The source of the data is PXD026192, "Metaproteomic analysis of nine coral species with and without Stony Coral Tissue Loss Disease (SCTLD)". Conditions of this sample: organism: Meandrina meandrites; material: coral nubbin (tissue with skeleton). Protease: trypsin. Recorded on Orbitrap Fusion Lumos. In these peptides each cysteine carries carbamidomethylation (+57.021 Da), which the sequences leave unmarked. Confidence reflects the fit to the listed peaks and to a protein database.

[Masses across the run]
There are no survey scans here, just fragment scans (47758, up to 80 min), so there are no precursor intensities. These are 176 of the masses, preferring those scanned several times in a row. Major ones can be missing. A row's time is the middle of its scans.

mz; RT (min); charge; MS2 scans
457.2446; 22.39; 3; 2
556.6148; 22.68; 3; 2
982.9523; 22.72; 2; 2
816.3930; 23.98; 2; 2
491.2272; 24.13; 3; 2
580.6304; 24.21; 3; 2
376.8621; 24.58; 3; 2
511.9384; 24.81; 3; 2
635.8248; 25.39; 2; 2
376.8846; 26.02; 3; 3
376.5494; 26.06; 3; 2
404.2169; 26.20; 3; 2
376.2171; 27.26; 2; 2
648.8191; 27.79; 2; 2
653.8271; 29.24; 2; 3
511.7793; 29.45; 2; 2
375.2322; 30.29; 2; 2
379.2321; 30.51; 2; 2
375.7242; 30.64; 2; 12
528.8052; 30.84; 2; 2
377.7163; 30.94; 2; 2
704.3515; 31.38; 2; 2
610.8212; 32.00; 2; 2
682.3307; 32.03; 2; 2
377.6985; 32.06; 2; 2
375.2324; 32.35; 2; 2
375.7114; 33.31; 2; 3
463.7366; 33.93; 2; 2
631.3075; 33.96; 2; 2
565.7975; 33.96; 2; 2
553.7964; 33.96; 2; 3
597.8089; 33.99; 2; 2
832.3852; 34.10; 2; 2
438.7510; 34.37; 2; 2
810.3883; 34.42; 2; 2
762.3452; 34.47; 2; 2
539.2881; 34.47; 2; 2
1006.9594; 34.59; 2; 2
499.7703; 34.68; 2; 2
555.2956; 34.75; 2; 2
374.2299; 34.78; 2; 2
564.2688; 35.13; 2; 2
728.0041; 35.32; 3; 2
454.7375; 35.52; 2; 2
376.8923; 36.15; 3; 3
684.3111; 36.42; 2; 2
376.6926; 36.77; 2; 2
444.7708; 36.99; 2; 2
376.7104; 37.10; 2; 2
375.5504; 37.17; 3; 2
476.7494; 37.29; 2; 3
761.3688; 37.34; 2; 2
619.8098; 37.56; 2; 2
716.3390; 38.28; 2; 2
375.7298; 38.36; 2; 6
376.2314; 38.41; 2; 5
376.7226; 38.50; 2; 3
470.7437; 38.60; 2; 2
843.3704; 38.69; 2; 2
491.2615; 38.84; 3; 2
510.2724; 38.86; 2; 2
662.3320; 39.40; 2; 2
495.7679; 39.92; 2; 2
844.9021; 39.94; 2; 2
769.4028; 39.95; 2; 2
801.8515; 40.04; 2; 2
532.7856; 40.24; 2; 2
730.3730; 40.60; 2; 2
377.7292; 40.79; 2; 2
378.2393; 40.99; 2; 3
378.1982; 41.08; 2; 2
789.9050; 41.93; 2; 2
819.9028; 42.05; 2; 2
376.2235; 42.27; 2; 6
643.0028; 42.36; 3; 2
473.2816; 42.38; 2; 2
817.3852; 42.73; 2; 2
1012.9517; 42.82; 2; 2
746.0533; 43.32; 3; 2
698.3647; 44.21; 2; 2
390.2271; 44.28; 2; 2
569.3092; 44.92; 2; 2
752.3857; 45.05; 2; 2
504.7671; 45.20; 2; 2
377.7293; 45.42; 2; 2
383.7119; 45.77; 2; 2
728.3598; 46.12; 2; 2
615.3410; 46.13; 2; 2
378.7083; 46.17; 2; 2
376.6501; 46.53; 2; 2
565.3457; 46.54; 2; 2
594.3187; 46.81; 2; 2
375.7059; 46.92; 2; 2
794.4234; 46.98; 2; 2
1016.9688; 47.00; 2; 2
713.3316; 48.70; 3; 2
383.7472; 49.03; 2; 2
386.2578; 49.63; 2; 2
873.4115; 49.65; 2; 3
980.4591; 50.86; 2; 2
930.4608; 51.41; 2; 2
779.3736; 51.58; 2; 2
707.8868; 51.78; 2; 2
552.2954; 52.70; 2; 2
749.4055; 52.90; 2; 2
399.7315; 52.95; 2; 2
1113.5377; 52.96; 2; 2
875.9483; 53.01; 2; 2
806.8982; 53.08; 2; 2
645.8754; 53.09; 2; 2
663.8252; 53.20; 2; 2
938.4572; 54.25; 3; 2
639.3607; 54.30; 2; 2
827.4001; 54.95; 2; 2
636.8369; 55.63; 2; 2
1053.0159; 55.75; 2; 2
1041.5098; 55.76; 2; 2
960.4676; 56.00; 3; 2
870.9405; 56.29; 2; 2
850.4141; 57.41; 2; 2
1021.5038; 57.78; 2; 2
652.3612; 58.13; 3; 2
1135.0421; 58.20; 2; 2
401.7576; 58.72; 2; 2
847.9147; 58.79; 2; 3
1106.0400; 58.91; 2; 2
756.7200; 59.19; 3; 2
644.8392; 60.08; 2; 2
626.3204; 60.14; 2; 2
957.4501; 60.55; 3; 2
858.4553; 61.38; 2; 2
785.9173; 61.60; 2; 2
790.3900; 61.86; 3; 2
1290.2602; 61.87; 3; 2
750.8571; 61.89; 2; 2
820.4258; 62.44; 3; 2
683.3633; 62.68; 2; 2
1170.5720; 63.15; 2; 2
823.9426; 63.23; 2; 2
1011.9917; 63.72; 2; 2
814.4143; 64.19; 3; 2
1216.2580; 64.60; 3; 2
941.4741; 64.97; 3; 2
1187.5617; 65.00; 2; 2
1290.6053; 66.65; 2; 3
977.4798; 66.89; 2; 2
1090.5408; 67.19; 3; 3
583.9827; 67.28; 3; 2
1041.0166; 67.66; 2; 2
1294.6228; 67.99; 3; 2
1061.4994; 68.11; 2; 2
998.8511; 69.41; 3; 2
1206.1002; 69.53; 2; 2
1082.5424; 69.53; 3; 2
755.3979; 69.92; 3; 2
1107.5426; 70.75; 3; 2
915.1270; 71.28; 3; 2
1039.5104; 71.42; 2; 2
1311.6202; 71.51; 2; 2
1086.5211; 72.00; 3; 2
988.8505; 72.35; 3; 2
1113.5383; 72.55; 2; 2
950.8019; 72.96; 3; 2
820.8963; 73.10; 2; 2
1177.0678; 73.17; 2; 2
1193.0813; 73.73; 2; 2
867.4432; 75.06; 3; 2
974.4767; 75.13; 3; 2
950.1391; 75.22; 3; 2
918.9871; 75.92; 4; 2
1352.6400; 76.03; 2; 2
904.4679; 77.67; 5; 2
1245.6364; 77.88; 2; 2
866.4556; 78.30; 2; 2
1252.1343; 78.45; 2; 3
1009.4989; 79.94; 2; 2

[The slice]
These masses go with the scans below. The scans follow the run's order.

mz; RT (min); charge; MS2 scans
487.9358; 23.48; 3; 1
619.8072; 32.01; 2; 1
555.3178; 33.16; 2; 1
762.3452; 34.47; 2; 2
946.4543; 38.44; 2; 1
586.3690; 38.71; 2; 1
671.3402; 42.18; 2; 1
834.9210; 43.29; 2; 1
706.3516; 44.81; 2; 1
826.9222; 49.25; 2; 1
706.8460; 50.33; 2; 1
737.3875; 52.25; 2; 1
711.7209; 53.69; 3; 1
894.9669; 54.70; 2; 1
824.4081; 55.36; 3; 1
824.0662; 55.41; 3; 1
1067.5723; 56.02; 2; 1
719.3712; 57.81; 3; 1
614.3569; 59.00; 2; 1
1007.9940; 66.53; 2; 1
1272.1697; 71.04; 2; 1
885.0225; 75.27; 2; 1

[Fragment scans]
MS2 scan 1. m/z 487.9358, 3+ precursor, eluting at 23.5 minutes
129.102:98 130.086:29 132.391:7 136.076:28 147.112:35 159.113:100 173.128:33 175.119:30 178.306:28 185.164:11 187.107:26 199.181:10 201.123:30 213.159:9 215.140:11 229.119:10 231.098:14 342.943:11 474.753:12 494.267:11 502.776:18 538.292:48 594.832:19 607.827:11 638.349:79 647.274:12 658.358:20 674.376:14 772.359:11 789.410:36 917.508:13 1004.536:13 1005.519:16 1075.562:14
Annotated peaks:
- 175.12: y1
- 674.38: y5
- 789.41: y6
- 917.51: y7
- 1004.54: y8
- 502.78: y8^2+
- 1075.56: y9
- 538.29: y9^2+
- 594.83: y10^2+
- 638.35: y11^2+
- 187.11: b2
- 494.27: y8-NH3^2+
- 159.11: a2
- 173.13: SL-CO internal
- 201.12: SL internal
Likeliest peptide: SVSLASKDEEKLR
Confidence in the match: firm

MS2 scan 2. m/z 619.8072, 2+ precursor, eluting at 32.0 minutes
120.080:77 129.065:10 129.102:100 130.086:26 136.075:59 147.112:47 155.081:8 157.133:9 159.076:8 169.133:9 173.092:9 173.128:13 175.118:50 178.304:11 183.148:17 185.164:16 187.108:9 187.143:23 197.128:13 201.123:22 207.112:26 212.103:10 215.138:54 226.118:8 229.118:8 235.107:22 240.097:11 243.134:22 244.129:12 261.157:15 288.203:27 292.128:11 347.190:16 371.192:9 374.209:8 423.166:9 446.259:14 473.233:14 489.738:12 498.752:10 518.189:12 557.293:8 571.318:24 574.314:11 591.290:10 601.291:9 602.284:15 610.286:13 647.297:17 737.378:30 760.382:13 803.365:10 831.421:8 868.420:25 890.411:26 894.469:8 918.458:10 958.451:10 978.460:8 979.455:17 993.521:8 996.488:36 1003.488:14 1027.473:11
Annotated peaks:
- 147.11: y1
- 261.16: y2
- 473.23: y4
- 647.30: y6
- 760.38: y7
- 831.42: y8
- 918.46: y9
- 173.09: b2
- 129.10: y1-H2O
- 130.09: y1-NH3
- 244.13: y2-NH3
- 155.08: b2-H2O
- 120.08: imm. F
Likeliest peptide: ATFSALSSPDNK via the M+1 peak
Confidence in the match: firm

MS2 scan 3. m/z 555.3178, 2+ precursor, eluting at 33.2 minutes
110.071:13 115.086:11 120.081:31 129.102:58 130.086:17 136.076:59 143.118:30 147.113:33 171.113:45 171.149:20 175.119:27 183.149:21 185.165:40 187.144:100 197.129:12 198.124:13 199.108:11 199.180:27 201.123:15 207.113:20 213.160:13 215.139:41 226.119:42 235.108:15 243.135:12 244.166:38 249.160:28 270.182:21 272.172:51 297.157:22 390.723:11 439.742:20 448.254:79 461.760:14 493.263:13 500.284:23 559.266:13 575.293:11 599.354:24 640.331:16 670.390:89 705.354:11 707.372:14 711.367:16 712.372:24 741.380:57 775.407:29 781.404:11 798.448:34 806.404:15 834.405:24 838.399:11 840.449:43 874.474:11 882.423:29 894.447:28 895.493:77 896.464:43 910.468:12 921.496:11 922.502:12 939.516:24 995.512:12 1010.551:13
Annotated peaks:
- 147.11: y1
- 493.26: y5
- 640.33: y6
- 741.38: y7
- 840.45: y8
- 939.52: y9
- 1010.55: y10
- 171.11: b2
- 270.18: b3
- 129.10: y1-H2O
- 130.09: y1-NH3
- 201.12: y2-NH3
- 599.35: b6-H2O
- 874.47: b9-H2O
- 143.12: a2
- 120.08: imm. F
Likeliest peptide: VAVVTFSSTAK
Confidence in the match: good

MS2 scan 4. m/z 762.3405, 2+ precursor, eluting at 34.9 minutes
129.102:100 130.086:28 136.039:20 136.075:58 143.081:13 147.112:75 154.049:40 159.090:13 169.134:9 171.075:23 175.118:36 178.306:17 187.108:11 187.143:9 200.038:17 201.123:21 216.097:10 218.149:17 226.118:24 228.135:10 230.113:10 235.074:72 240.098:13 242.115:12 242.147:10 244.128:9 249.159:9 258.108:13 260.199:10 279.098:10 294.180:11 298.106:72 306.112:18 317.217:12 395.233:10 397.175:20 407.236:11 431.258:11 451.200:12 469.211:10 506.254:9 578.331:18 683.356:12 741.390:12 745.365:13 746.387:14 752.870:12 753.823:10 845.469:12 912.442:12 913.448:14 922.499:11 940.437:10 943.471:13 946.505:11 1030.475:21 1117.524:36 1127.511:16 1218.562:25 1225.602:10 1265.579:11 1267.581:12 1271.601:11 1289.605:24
Annotated peaks:
- 147.11: y1
- 218.15: y2
- 317.22: y3
- 431.26: y4
- 578.33: y5
- 741.39: y6
- 1030.48: y9
- 1117.52: y10
- 1218.56: y11
- 1289.61: y12
- 235.07: b2
- 306.11: b3
- 129.10: y1-H2O
- 130.09: y1-NH3
- 201.12: y2-NH3
- 1271.60: y12-H2O
- 171.08: b2-CH4SO
- 242.12: b3-CH4SO
- 753.82: prec-NH3^2+
- 136.08: imm. Y
Likeliest peptide: SM[Oxidation]ATSSSN[Deamidated]YFNVAK
Confidence in the match: good

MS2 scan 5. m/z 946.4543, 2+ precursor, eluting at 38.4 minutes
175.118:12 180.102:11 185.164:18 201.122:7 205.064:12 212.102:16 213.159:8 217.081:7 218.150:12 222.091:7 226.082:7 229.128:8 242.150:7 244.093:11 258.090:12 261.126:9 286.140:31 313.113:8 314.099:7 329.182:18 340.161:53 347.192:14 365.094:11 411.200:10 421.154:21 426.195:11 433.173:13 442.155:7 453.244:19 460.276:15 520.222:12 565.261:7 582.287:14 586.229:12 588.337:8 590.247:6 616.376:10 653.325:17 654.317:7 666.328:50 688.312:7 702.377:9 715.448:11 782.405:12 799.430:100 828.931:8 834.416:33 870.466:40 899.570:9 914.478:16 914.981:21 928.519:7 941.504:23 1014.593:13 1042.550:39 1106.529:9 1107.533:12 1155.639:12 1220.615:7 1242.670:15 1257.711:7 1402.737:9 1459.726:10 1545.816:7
Annotated peaks:
- 218.15: y2
- 347.19: y3
- 460.28: y4
- 588.34: y5
- 702.38: y6
- 799.43: y7
- 870.47: y8
- 941.50: y9
- 1042.55: y10
- 1155.64: y11
- 1242.67: y12
- 1459.73: y14
- 286.14: b3
- 433.17: b4
- 201.12: y2-NH3
- 329.18: y3-H2O
- 782.41: y7-NH3
- 426.20: b5-CH4SO
- 586.23: b6-CH4SO
- 340.16: PNQ internal
- 365.09: M[Oxidation]GC internal
- 411.20: APNQ internal
- 453.24: PNQI internal
- 582.29: PNQIE internal
- 653.33: PNQIEA internal
Likeliest peptide: GDLM[Oxidation]GCSITAAPNQIEAK
Confidence in the match: good

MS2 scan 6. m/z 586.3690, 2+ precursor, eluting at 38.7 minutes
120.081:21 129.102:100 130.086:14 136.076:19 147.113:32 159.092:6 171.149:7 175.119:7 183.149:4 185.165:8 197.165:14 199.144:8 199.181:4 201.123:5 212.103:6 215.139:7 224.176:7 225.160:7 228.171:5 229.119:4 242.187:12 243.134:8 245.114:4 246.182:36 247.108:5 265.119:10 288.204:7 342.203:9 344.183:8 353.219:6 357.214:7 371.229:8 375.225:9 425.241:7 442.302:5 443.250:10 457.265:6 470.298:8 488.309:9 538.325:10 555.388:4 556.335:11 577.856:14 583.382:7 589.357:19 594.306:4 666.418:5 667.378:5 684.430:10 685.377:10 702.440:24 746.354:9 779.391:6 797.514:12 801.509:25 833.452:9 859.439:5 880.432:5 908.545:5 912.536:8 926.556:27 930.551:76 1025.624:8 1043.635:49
Annotated peaks:
- 147.11: y1
- 246.18: y2
- 375.23: y3
- 488.31: y4
- 801.51: y7
- 371.23: b4
- 684.43: b7
- 797.51: b8
- 926.56: b9
- 1025.62: b10
- 129.10: y1-H2O
- 130.09: y1-NH3
- 228.17: y2-H2O
- 357.21: y3-H2O
- 470.30: y4-H2O
- 353.22: b4-H2O
- 666.42: b7-H2O
- 908.55: b9-H2O
- 577.86: prec-NH3^2+
- 342.20: LEV internal
- 443.25: LSLE internal
Likeliest peptide: LASVILSLEVK
Confidence in the match: fair

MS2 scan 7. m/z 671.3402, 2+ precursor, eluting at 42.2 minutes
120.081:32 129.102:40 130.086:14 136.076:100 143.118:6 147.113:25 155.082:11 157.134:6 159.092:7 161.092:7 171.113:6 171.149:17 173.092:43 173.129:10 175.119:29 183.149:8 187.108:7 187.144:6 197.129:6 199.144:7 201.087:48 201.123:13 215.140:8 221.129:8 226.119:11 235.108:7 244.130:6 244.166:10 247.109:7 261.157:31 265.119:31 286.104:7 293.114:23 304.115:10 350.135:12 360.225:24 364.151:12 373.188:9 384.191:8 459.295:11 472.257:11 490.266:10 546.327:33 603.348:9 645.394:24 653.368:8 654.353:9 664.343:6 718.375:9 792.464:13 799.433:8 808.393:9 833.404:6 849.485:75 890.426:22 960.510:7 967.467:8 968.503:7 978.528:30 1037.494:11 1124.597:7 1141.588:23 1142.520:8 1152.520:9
Annotated peaks:
- 147.11: y1
- 261.16: y2
- 360.23: y3
- 459.30: y4
- 546.33: y5
- 645.39: y6
- 792.46: y7
- 849.49: y8
- 978.53: y9
- 1141.59: y10
- 201.09: b2
- 364.15: b3
- 129.10: y1-H2O
- 130.09: y1-NH3
- 244.13: y2-NH3
- 960.51: y9-H2O
- 173.09: a2
- 171.15: VV-CO internal
- 187.11: VS internal
- 199.14: VV internal
- 265.12: EY-CO internal
- 293.11: EY internal
- 350.14: YEG internal
- 120.08: imm. F
- 136.08: imm. Y
Likeliest peptide: AEYEGFVSVVNK
Confidence in the match: firm

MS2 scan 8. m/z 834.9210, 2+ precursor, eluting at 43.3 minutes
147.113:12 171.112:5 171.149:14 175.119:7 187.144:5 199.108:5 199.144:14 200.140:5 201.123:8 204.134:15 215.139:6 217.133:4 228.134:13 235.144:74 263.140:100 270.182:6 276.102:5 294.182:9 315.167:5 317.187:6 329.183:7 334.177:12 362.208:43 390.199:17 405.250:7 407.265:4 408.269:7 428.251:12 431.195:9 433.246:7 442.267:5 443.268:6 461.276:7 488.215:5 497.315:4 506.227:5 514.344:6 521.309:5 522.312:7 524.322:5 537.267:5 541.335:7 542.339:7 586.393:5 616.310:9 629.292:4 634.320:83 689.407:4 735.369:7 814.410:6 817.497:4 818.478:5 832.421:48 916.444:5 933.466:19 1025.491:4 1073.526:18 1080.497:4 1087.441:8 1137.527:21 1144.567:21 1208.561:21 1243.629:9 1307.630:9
Annotated peaks:
- 147.11: y1
- 204.13: y2
- 390.20: y4
- 537.27: y5
- 634.32: y6
- 735.37: y7
- 832.42: y8
- 933.47: y9
- 1080.50: y10
- 1137.53: y11
- 1208.56: y12
- 1307.63: y13
- 263.14: b2
- 362.21: b3
- 461.28: b4
- 315.17: y3-H2O
- 616.31: y6-H2O
- 814.41: y8-H2O
- 1073.53: y11-CH4SO
- 1144.57: y12-CH4SO
- 1243.63: y13-CH4SO
- 443.27: b4-H2O
- 235.14: a2
- 171.11: VA internal
- 171.15: VV-CO internal
- 199.11: TP internal
- 199.14: VV internal
- 228.13: VAG internal
- 270.18: VVA internal
- 276.10: AGM[Oxidation] internal
- 431.20: PFGE internal
- 488.22: PFGEG internal
- 629.29: PTPFGE internal
Likeliest peptide: YVVVAGM[Oxidation]TPTPFGEGK
Confidence in the match: firm

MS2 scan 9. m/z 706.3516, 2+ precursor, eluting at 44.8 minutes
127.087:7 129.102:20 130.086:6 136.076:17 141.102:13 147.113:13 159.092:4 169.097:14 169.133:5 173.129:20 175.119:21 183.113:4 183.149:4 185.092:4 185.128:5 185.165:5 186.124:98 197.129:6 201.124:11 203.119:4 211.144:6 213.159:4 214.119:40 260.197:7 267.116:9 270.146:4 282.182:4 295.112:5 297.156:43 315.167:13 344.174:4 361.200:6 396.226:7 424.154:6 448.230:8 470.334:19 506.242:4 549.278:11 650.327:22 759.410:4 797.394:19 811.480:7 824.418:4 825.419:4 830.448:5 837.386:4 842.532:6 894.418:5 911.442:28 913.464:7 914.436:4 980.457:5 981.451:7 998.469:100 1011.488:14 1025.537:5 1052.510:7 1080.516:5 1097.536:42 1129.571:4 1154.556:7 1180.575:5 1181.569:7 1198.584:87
Annotated peaks:
- 175.12: y1
- 361.20: y2
- 448.23: y3
- 549.28: y4
- 650.33: y5
- 797.39: y6
- 911.44: y7
- 998.47: y8
- 1097.54: y9
- 1198.58: y10
- 214.12: b2
- 315.17: b3
- 344.17: y2-NH3
- 894.42: y7-NH3
- 980.46: y8-H2O
- 981.45: y8-NH3
- 1080.52: y9-NH3
- 1180.58: y10-H2O
- 1181.57: y10-NH3
- 297.16: b3-H2O
- 396.23: b4-H2O
- 186.12: a2
- 173.13: VT-CO internal
- 183.11: VT-H2O internal
- 201.12: VT internal
- 159.09: imm. W
Likeliest peptide: NVTVSNFTTSWR
Confidence in the match: firm

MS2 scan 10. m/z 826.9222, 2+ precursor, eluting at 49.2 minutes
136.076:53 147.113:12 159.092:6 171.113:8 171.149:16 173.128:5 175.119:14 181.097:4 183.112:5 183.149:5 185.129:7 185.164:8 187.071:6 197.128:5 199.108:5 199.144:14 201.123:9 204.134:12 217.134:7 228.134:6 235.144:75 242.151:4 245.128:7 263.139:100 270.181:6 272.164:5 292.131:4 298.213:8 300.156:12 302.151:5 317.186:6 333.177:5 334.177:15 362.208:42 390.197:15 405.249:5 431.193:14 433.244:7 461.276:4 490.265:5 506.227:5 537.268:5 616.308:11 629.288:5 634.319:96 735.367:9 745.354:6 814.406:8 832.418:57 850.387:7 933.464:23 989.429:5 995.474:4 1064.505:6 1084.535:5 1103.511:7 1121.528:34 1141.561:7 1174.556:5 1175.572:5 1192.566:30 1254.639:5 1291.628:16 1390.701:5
Compared with scan 8, the neutral mass is about 16.00 Da lighter. Shared peaks include that scan's y1, y2, y4, y5, y6, y7, y8 and y9. Moved by the same mass: that scan's y10 to 1064.51, y11 to 1121.53, y12 to 1192.57, y13 to 1291.63.
Annotated peaks:
- 147.11: y1
- 204.13: y2
- 333.18: y3
- 390.20: y4
- 537.27: y5
- 634.32: y6
- 735.37: y7
- 832.42: y8
- 933.46: y9
- 1064.51: y10
- 1121.53: y11
- 1192.57: y12
- 1291.63: y13
- 1390.70: y14
- 263.14: b2
- 362.21: b3
- 461.28: b4
- 616.31: y6-H2O
- 814.41: y8-H2O
- 1103.51: y11-H2O
- 1174.56: y12-H2O
- 245.13: b2-H2O
- 235.14: a2
- 171.11: VA internal
- 171.15: VV-CO internal
- 181.10: TP-H2O internal
- 187.07: GE internal
- 199.11: TP internal
- 199.14: VV internal
- 228.13: VAG internal
- 270.18: VVA internal
- 298.21: VVV internal
- 300.16: TPT internal
- 302.15: PFG internal
- 431.19: MTPT internal
- 629.29: PTPFGE internal
- 136.08: imm. Y
Likeliest peptide: YVVVAGMTPTPFGEGK
Confidence in the match: firm

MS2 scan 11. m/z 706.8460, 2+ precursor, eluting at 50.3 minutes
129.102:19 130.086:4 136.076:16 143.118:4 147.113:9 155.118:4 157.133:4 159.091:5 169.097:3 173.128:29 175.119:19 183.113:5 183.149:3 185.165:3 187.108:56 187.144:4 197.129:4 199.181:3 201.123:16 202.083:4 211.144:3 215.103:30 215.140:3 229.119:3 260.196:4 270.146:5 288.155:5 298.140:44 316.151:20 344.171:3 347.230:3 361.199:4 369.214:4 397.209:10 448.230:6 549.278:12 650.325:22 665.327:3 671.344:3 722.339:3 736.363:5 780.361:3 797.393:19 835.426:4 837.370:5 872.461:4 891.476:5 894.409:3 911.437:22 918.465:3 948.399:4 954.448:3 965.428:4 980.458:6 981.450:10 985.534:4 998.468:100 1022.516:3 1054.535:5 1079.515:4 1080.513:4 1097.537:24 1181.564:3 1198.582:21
Against scan 9, this peptide measures about 0.99 Da heavier. The peaks in common include scan 9's y3, y4, y5, y6, y7, y8, y9 and y10. Moved by the same mass: scan 9's b2 to 215.10, b3 to 316.15.
Annotated peaks:
- 175.12: y1
- 361.20: y2
- 448.23: y3
- 549.28: y4
- 650.33: y5
- 797.39: y6
- 911.44: y7
- 998.47: y8
- 1097.54: y9
- 1198.58: y10
- 215.10: b2
- 316.15: b3
- 344.17: y2-NH3
- 780.36: y6-NH3
- 894.41: y7-NH3
- 980.46: y8-H2O
- 981.45: y8-NH3
- 1080.51: y9-NH3
- 1181.56: y10-NH3
- 298.14: b3-H2O
- 397.21: b4-H2O
- 187.11: a2
- 288.16: a3
- 173.13: VT-CO internal
- 183.11: VT-H2O internal
- 201.12: VT internal
- 202.08: SN internal
- 159.09: imm. W
Likeliest peptide: N[Deamidated]VTVSNFTTSWR
Confidence in the match: firm

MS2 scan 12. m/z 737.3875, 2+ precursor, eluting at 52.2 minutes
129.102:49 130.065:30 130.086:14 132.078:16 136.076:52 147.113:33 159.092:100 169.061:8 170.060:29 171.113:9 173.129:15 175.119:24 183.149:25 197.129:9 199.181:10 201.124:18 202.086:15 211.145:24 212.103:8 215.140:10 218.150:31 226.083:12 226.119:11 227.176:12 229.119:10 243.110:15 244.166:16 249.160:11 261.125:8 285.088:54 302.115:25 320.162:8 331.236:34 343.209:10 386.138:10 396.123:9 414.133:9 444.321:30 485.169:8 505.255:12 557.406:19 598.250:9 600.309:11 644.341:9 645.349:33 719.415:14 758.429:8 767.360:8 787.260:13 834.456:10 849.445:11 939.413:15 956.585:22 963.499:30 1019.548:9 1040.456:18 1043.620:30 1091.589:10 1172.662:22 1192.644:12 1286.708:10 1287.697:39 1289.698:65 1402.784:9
Annotated peaks:
- 147.11: y1
- 218.15: y2
- 331.24: y3
- 444.32: y4
- 557.41: y5
- 956.59: y9
- 1043.62: y10
- 1172.66: y11
- 1287.70: y12
- 644.34: y12^2+
- 302.12: b2
- 129.10: y1-H2O
- 130.09: y1-NH3
- 201.12: y2-NH3
- 787.26: b7-NH3
- 159.09: imm. W
Likeliest peptide: WDESGNDIIILAK
Confidence in the match: good

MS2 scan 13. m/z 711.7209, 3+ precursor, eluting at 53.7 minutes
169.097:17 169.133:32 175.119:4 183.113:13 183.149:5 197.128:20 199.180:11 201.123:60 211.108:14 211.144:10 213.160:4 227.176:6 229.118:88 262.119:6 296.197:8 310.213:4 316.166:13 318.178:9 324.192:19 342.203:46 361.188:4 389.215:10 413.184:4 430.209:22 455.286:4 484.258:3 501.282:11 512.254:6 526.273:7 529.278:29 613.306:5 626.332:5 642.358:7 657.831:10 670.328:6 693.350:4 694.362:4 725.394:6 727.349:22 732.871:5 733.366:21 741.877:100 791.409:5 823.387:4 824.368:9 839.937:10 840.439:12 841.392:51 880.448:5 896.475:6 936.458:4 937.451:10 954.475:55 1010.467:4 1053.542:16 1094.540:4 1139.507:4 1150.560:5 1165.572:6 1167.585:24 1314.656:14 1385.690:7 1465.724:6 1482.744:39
Annotated peaks:
- 318.18: y3
- 389.22: y4
- 526.27: y5
- 613.31: y6
- 670.33: y7
- 727.35: y8
- 841.39: y9
- 954.48: y10
- 1053.54: y11
- 1167.59: y12
- 1314.66: y13
- 657.83: y13^2+
- 1385.69: y14
- 693.35: y14^2+
- 1482.74: y15
- 741.88: y15^2+
- 791.41: y16^2+
- 839.94: y17^2+
- 896.48: y18^2+
- 229.12: b2
- 342.20: b3
- 455.29: b4
- 823.39: y9-H2O
- 824.37: y9-NH3
- 936.46: y10-H2O
- 937.45: y10-NH3
- 1150.56: y12-NH3
- 1465.72: y15-NH3
- 732.87: y15-H2O^2+
- 733.37: y15-NH3^2+
- 211.11: b2-H2O
- 324.19: b3-H2O
- 201.12: a2
- 169.10: PA internal
- 169.13: PV-CO internal
- 183.15: LP-CO internal
- 197.13: PV internal
- 199.18: IL-CO internal
- 211.14: LP internal
- 213.16: VI internal
- 227.18: IL internal
- 262.12: FN internal
- 310.21: LPV internal
- 316.17: PAF internal
- 361.19: FNV internal
- 430.21: PAFN internal
- 529.28: PAFNV internal
- 626.33: PVPAFN internal
- 642.36: PAFNVI internal
- 840.44: y17^2+ isotope
Likeliest peptide: EVILPVPAFNVINGGSHAGNK
Confidence in the match: firm

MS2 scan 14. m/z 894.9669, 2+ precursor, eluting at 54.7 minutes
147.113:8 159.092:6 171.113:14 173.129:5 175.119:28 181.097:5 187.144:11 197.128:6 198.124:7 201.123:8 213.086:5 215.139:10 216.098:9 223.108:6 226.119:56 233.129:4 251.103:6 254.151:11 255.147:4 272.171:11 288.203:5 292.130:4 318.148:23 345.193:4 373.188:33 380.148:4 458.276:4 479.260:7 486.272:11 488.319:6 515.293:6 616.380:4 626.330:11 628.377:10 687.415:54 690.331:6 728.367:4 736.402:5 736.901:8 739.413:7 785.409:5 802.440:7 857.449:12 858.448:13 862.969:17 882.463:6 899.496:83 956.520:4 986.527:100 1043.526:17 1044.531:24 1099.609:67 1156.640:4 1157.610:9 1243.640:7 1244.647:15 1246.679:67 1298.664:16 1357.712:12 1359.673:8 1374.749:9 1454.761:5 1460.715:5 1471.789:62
Annotated peaks:
- 175.12: y1
- 288.20: y2
- 488.32: y4
- 616.38: y5
- 687.42: y6
- 802.44: y7
- 899.50: y8
- 986.53: y9
- 1099.61: y10
- 1246.68: y11
- 1374.75: y12
- 1471.79: y13
- 736.40: y13^2+
- 171.11: b2
- 318.15: b3
- 690.33: b6
- 882.46: y8-NH3
- 1357.71: y12-NH3
- 1454.76: y13-NH3
- 254.15: b3-CH4SO
- 479.26: b5-CH4SO
- 626.33: b6-CH4SO
- 739.41: b7-CH4SO
- 785.41: b7-H2O
- 862.97: prec-CH4SO^2+
- 173.13: LS-CO internal
- 198.12: PQ-CO internal
- 201.12: LS internal
- 213.09: PD internal
- 216.10: QS internal
- 226.12: PQ internal
- 373.19: PQF internal
- 486.27: PQFL internal
- 736.90: y13^2+ isotope
Likeliest peptide: LGM[Oxidation]PQFLSPDAQSLLR
Confidence in the match: firm

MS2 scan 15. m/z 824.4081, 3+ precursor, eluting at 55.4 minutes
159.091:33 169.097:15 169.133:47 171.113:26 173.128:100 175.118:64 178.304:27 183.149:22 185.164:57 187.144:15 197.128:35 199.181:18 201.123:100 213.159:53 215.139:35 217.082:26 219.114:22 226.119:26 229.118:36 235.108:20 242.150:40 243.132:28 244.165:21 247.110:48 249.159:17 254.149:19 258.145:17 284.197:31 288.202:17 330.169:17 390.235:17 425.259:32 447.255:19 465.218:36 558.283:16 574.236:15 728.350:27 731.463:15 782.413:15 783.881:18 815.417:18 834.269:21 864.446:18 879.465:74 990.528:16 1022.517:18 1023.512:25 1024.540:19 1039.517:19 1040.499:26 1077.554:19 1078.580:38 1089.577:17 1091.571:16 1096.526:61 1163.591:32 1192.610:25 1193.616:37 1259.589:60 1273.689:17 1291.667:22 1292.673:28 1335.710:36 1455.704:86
Annotated peaks:
- 175.12: y1
- 288.20: y2
- 425.26: y3
- 782.41: y6
- 879.47: y7
- 1039.52: y8
- 1096.53: y9
- 1259.59: y10
- 1455.70: y12
- 728.35: y12^2+
- 201.12: b2
- 558.28: b5
- 783.88: y13-NH3^2+
- 1193.62: b11-H2O
- 173.13: a2
Likeliest peptide: SLLDESELQPVYGCPLEDHLR via the M+1 peak
Confidence in the match: firm

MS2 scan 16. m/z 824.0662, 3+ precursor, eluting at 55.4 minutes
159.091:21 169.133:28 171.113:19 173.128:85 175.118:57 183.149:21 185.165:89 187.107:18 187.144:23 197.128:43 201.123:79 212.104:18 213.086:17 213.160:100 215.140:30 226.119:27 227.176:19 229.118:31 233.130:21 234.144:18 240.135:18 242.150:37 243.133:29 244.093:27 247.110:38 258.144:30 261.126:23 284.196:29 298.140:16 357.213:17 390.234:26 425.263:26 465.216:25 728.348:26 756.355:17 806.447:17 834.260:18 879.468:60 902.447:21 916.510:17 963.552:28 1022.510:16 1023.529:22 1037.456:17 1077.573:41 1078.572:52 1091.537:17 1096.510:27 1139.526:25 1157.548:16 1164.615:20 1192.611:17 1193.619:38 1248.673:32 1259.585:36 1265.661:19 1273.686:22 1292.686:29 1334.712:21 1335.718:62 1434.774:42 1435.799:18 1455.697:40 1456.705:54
Annotated peaks:
- 175.12: y1
- 425.26: y3
- 879.47: y7
- 1096.51: y9
- 1259.59: y10
- 1455.70: y12
- 728.35: y12^2+
- 201.12: b2
- 1193.62: b11-H2O
- 1139.53: b20-H2O^2+
- 173.13: a2
- 1456.71: y12 isotope
Likeliest peptide: SLLDESELQPVYGCPLEDHLR
Confidence in the match: good

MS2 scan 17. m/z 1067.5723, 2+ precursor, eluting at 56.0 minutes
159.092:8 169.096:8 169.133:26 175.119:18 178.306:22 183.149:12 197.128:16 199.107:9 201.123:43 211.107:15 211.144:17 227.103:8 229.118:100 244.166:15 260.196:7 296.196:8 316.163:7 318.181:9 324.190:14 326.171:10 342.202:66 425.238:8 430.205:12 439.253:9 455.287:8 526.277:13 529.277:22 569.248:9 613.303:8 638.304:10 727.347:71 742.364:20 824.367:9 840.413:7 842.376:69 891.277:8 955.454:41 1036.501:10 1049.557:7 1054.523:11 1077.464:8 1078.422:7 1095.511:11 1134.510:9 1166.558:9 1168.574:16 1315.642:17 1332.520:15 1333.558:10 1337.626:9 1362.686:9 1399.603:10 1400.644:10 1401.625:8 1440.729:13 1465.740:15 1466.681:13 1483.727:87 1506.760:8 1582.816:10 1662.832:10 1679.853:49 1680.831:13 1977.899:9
Relative to scan 13, the neutral mass is about 0.99 Da heavier. The peaks in common include scan 13's b2, b3, b4, y3, y5, y6 and y8. Moved by the same mass: that scan's y9 to 842.38, y10 to 955.45, y11 to 1054.52, y12 to 1168.57, y13 to 1315.64.
Annotated peaks:
- 318.18: y3
- 526.28: y5
- 613.30: y6
- 727.35: y8
- 842.38: y9
- 955.45: y10
- 1054.52: y11
- 1168.57: y12
- 1315.64: y13
- 1483.73: y15
- 742.36: y15^2+
- 1582.82: y16
- 1679.85: y17
- 840.41: y17^2+
- 229.12: b2
- 342.20: b3
- 455.29: b4
- 824.37: y9-H2O
- 1036.50: y11-H2O
- 1465.74: y15-H2O
- 1466.68: y15-NH3
- 1662.83: y17-NH3
- 211.11: b2-H2O
- 324.19: b3-H2O
- 201.12: a2
- 169.10: PA internal
- 169.13: PV-CO internal
- 183.15: LP-CO internal
- 197.13: PV internal
- 211.14: LP internal
- 316.16: PAF internal
- 430.21: PAFN internal
- 529.28: PAFNV internal
Likeliest peptide: EVILPVPAFNVIN[Deamidated]GGSHAGNK
Confidence in the match: firm

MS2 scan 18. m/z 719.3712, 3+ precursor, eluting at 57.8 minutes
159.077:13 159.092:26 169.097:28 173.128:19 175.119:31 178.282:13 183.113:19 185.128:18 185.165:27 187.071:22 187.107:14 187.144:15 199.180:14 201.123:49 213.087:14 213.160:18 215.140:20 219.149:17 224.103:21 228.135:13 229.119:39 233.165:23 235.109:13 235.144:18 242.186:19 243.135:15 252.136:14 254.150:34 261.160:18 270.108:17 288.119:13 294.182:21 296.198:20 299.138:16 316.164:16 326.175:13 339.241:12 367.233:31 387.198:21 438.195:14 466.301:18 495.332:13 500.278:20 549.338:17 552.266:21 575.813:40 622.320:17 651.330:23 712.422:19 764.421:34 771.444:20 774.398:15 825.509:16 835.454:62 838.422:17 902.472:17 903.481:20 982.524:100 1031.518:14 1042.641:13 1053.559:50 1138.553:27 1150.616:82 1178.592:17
Annotated peaks: no assignments
Likeliest peptide: not identified

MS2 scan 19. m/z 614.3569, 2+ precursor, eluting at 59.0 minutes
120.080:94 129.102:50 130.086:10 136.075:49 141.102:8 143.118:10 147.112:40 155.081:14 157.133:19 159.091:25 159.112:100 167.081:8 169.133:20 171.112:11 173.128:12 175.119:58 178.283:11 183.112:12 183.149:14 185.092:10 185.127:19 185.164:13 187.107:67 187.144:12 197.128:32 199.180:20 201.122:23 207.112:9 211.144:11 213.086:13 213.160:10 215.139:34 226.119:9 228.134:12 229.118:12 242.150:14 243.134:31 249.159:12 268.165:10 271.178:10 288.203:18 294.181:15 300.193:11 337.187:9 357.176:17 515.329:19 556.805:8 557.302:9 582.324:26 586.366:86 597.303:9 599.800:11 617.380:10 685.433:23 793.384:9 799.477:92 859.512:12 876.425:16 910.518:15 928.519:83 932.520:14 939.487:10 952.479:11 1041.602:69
Annotated peaks:
- 175.12: y1
- 288.20: y2
- 515.33: y4
- 586.37: y5
- 685.43: y6
- 799.48: y7
- 928.52: y8
- 1041.60: y9
- 187.11: b2
- 300.19: b3
- 271.18: y2-NH3
- 159.11: a2
- 143.12: VA-CO internal
- 171.11: VA internal
- 185.16: VL-CO internal
- 213.16: VL internal
- 215.14: LE-CO internal
- 228.13: NL internal
- 243.13: LE internal
- 357.18: LEN internal
Likeliest peptide: SVLENVANLLR
Confidence in the match: firm

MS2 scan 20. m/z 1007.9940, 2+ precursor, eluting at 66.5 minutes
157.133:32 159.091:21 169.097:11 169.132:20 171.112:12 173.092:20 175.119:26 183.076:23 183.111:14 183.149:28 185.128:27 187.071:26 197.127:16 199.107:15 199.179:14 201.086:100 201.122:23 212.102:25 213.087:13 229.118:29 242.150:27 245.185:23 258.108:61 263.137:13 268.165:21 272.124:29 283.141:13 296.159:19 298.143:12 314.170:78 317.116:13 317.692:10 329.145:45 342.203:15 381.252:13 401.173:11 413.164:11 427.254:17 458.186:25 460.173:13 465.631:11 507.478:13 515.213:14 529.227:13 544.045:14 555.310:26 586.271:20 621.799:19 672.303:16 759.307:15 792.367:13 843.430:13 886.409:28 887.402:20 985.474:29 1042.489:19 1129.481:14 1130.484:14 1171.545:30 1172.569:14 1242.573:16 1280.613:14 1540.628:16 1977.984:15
Annotated peaks:
- 245.19: y2
- 201.09: b2
- 314.17: b3
- 427.25: b4
- 555.31: b5
- 886.41: b8
- 985.47: b9
- 1042.49: b10
- 1171.55: b11
- 1242.57: b12
- 183.08: b2-H2O
- 296.16: b3-H2O
- 173.09: a2
- 258.11: GEA internal
- 272.12: DVG internal
- 329.15: GEAA internal
Likeliest peptide: EAIIQSEDVGEAAEGAEALI
Confidence in the match: firm

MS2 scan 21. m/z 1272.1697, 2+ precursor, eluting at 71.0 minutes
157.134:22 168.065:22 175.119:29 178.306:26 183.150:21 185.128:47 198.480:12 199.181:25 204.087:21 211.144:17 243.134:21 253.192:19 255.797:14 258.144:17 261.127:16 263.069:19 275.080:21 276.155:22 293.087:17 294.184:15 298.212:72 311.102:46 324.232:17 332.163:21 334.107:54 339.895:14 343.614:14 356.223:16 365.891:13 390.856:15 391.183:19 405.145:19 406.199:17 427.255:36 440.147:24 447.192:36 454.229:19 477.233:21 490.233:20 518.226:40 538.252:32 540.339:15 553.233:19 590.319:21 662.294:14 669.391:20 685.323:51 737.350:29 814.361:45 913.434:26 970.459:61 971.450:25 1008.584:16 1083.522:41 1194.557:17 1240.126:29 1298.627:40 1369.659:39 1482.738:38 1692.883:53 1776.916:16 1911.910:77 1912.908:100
Annotated peaks:
- 276.16: y2
- 391.18: y3
- 538.25: y4
- 685.32: y5
- 814.36: y6
- 913.43: y7
- 970.46: y8
- 1083.52: y9
- 1298.63: y11
- 1369.66: y12
- 1482.74: y13
- 1692.88: y15
- 185.13: b2
- 298.21: b3
- 540.34: b5
- 258.14: y2-H2O
- 1194.56: y10-NH3
- 157.13: a2
- 406.20: IEY internal
- 427.26: AIIE internal
- 440.15: EYM[Oxidation] internal
- 553.23: IEYM[Oxidation] internal
Likeliest peptide: LAIIEYM[Oxidation]PLLASQLGVEFFDEK via the M+1 peak
Confidence in the match: firm

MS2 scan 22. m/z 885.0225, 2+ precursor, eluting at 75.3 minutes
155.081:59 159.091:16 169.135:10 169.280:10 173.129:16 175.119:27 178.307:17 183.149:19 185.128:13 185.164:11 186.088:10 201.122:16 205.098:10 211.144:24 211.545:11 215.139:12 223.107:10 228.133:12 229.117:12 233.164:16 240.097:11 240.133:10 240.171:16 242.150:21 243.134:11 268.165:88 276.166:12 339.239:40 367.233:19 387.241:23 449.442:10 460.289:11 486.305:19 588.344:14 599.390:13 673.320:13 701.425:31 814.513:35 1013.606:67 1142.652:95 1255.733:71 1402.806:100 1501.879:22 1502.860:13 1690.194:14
Annotated peaks:
- 175.12: y1
- 276.17: y2
- 460.29: y4
- 588.34: y5
- 701.43: y6
- 814.51: y7
- 1013.61: y9
- 1142.65: y10
- 1255.73: y11
- 1402.81: y12
- 1501.88: y13
- 155.08: b2
- 268.17: b3
- 367.23: b4
- 240.17: a3
- 339.24: a4
- 183.15: PL-CO internal
- 185.13: AL internal
- 211.14: PL internal
- 215.14: LE-CO internal
- 242.15: IQ internal
- 243.13: LE internal
Likeliest peptide: GPLVFLEQALIQLATR
Confidence in the match: firm

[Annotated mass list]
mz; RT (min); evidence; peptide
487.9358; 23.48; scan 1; SVSLASKDEEKLR
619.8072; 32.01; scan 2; ATFSALSSPDNK via the M+1 peak
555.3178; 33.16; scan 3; VAVVTFSSTAK
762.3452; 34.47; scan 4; SM[Oxidation]ATSSSN[Deamidated]YFNVAK
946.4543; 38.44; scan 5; GDLM[Oxidation]GCSITAAPNQIEAK
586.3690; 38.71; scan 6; LASVILSLEVK (uncertain)
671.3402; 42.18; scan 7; AEYEGFVSVVNK
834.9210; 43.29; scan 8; YVVVAGM[Oxidation]TPTPFGEGK
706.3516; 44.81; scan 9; NVTVSNFTTSWR
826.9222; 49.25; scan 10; YVVVAGMTPTPFGEGK
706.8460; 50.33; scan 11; N[Deamidated]VTVSNFTTSWR
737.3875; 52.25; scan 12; WDESGNDIIILAK
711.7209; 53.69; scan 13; EVILPVPAFNVINGGSHAGNK
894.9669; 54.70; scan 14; LGM[Oxidation]PQFLSPDAQSLLR
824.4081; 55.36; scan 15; SLLDESELQPVYGCPLEDHLR via the M+1 peak
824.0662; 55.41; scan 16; SLLDESELQPVYGCPLEDHLR
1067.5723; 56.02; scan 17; EVILPVPAFNVIN[Deamidated]GGSHAGNK
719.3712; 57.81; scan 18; unlabelled
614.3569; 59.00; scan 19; SVLENVANLLR
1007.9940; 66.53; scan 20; EAIIQSEDVGEAAEGAEALI
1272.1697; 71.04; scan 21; LAIIEYM[Oxidation]PLLASQLGVEFFDEK via the M+1 peak
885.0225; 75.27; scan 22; GPLVFLEQALIQLATR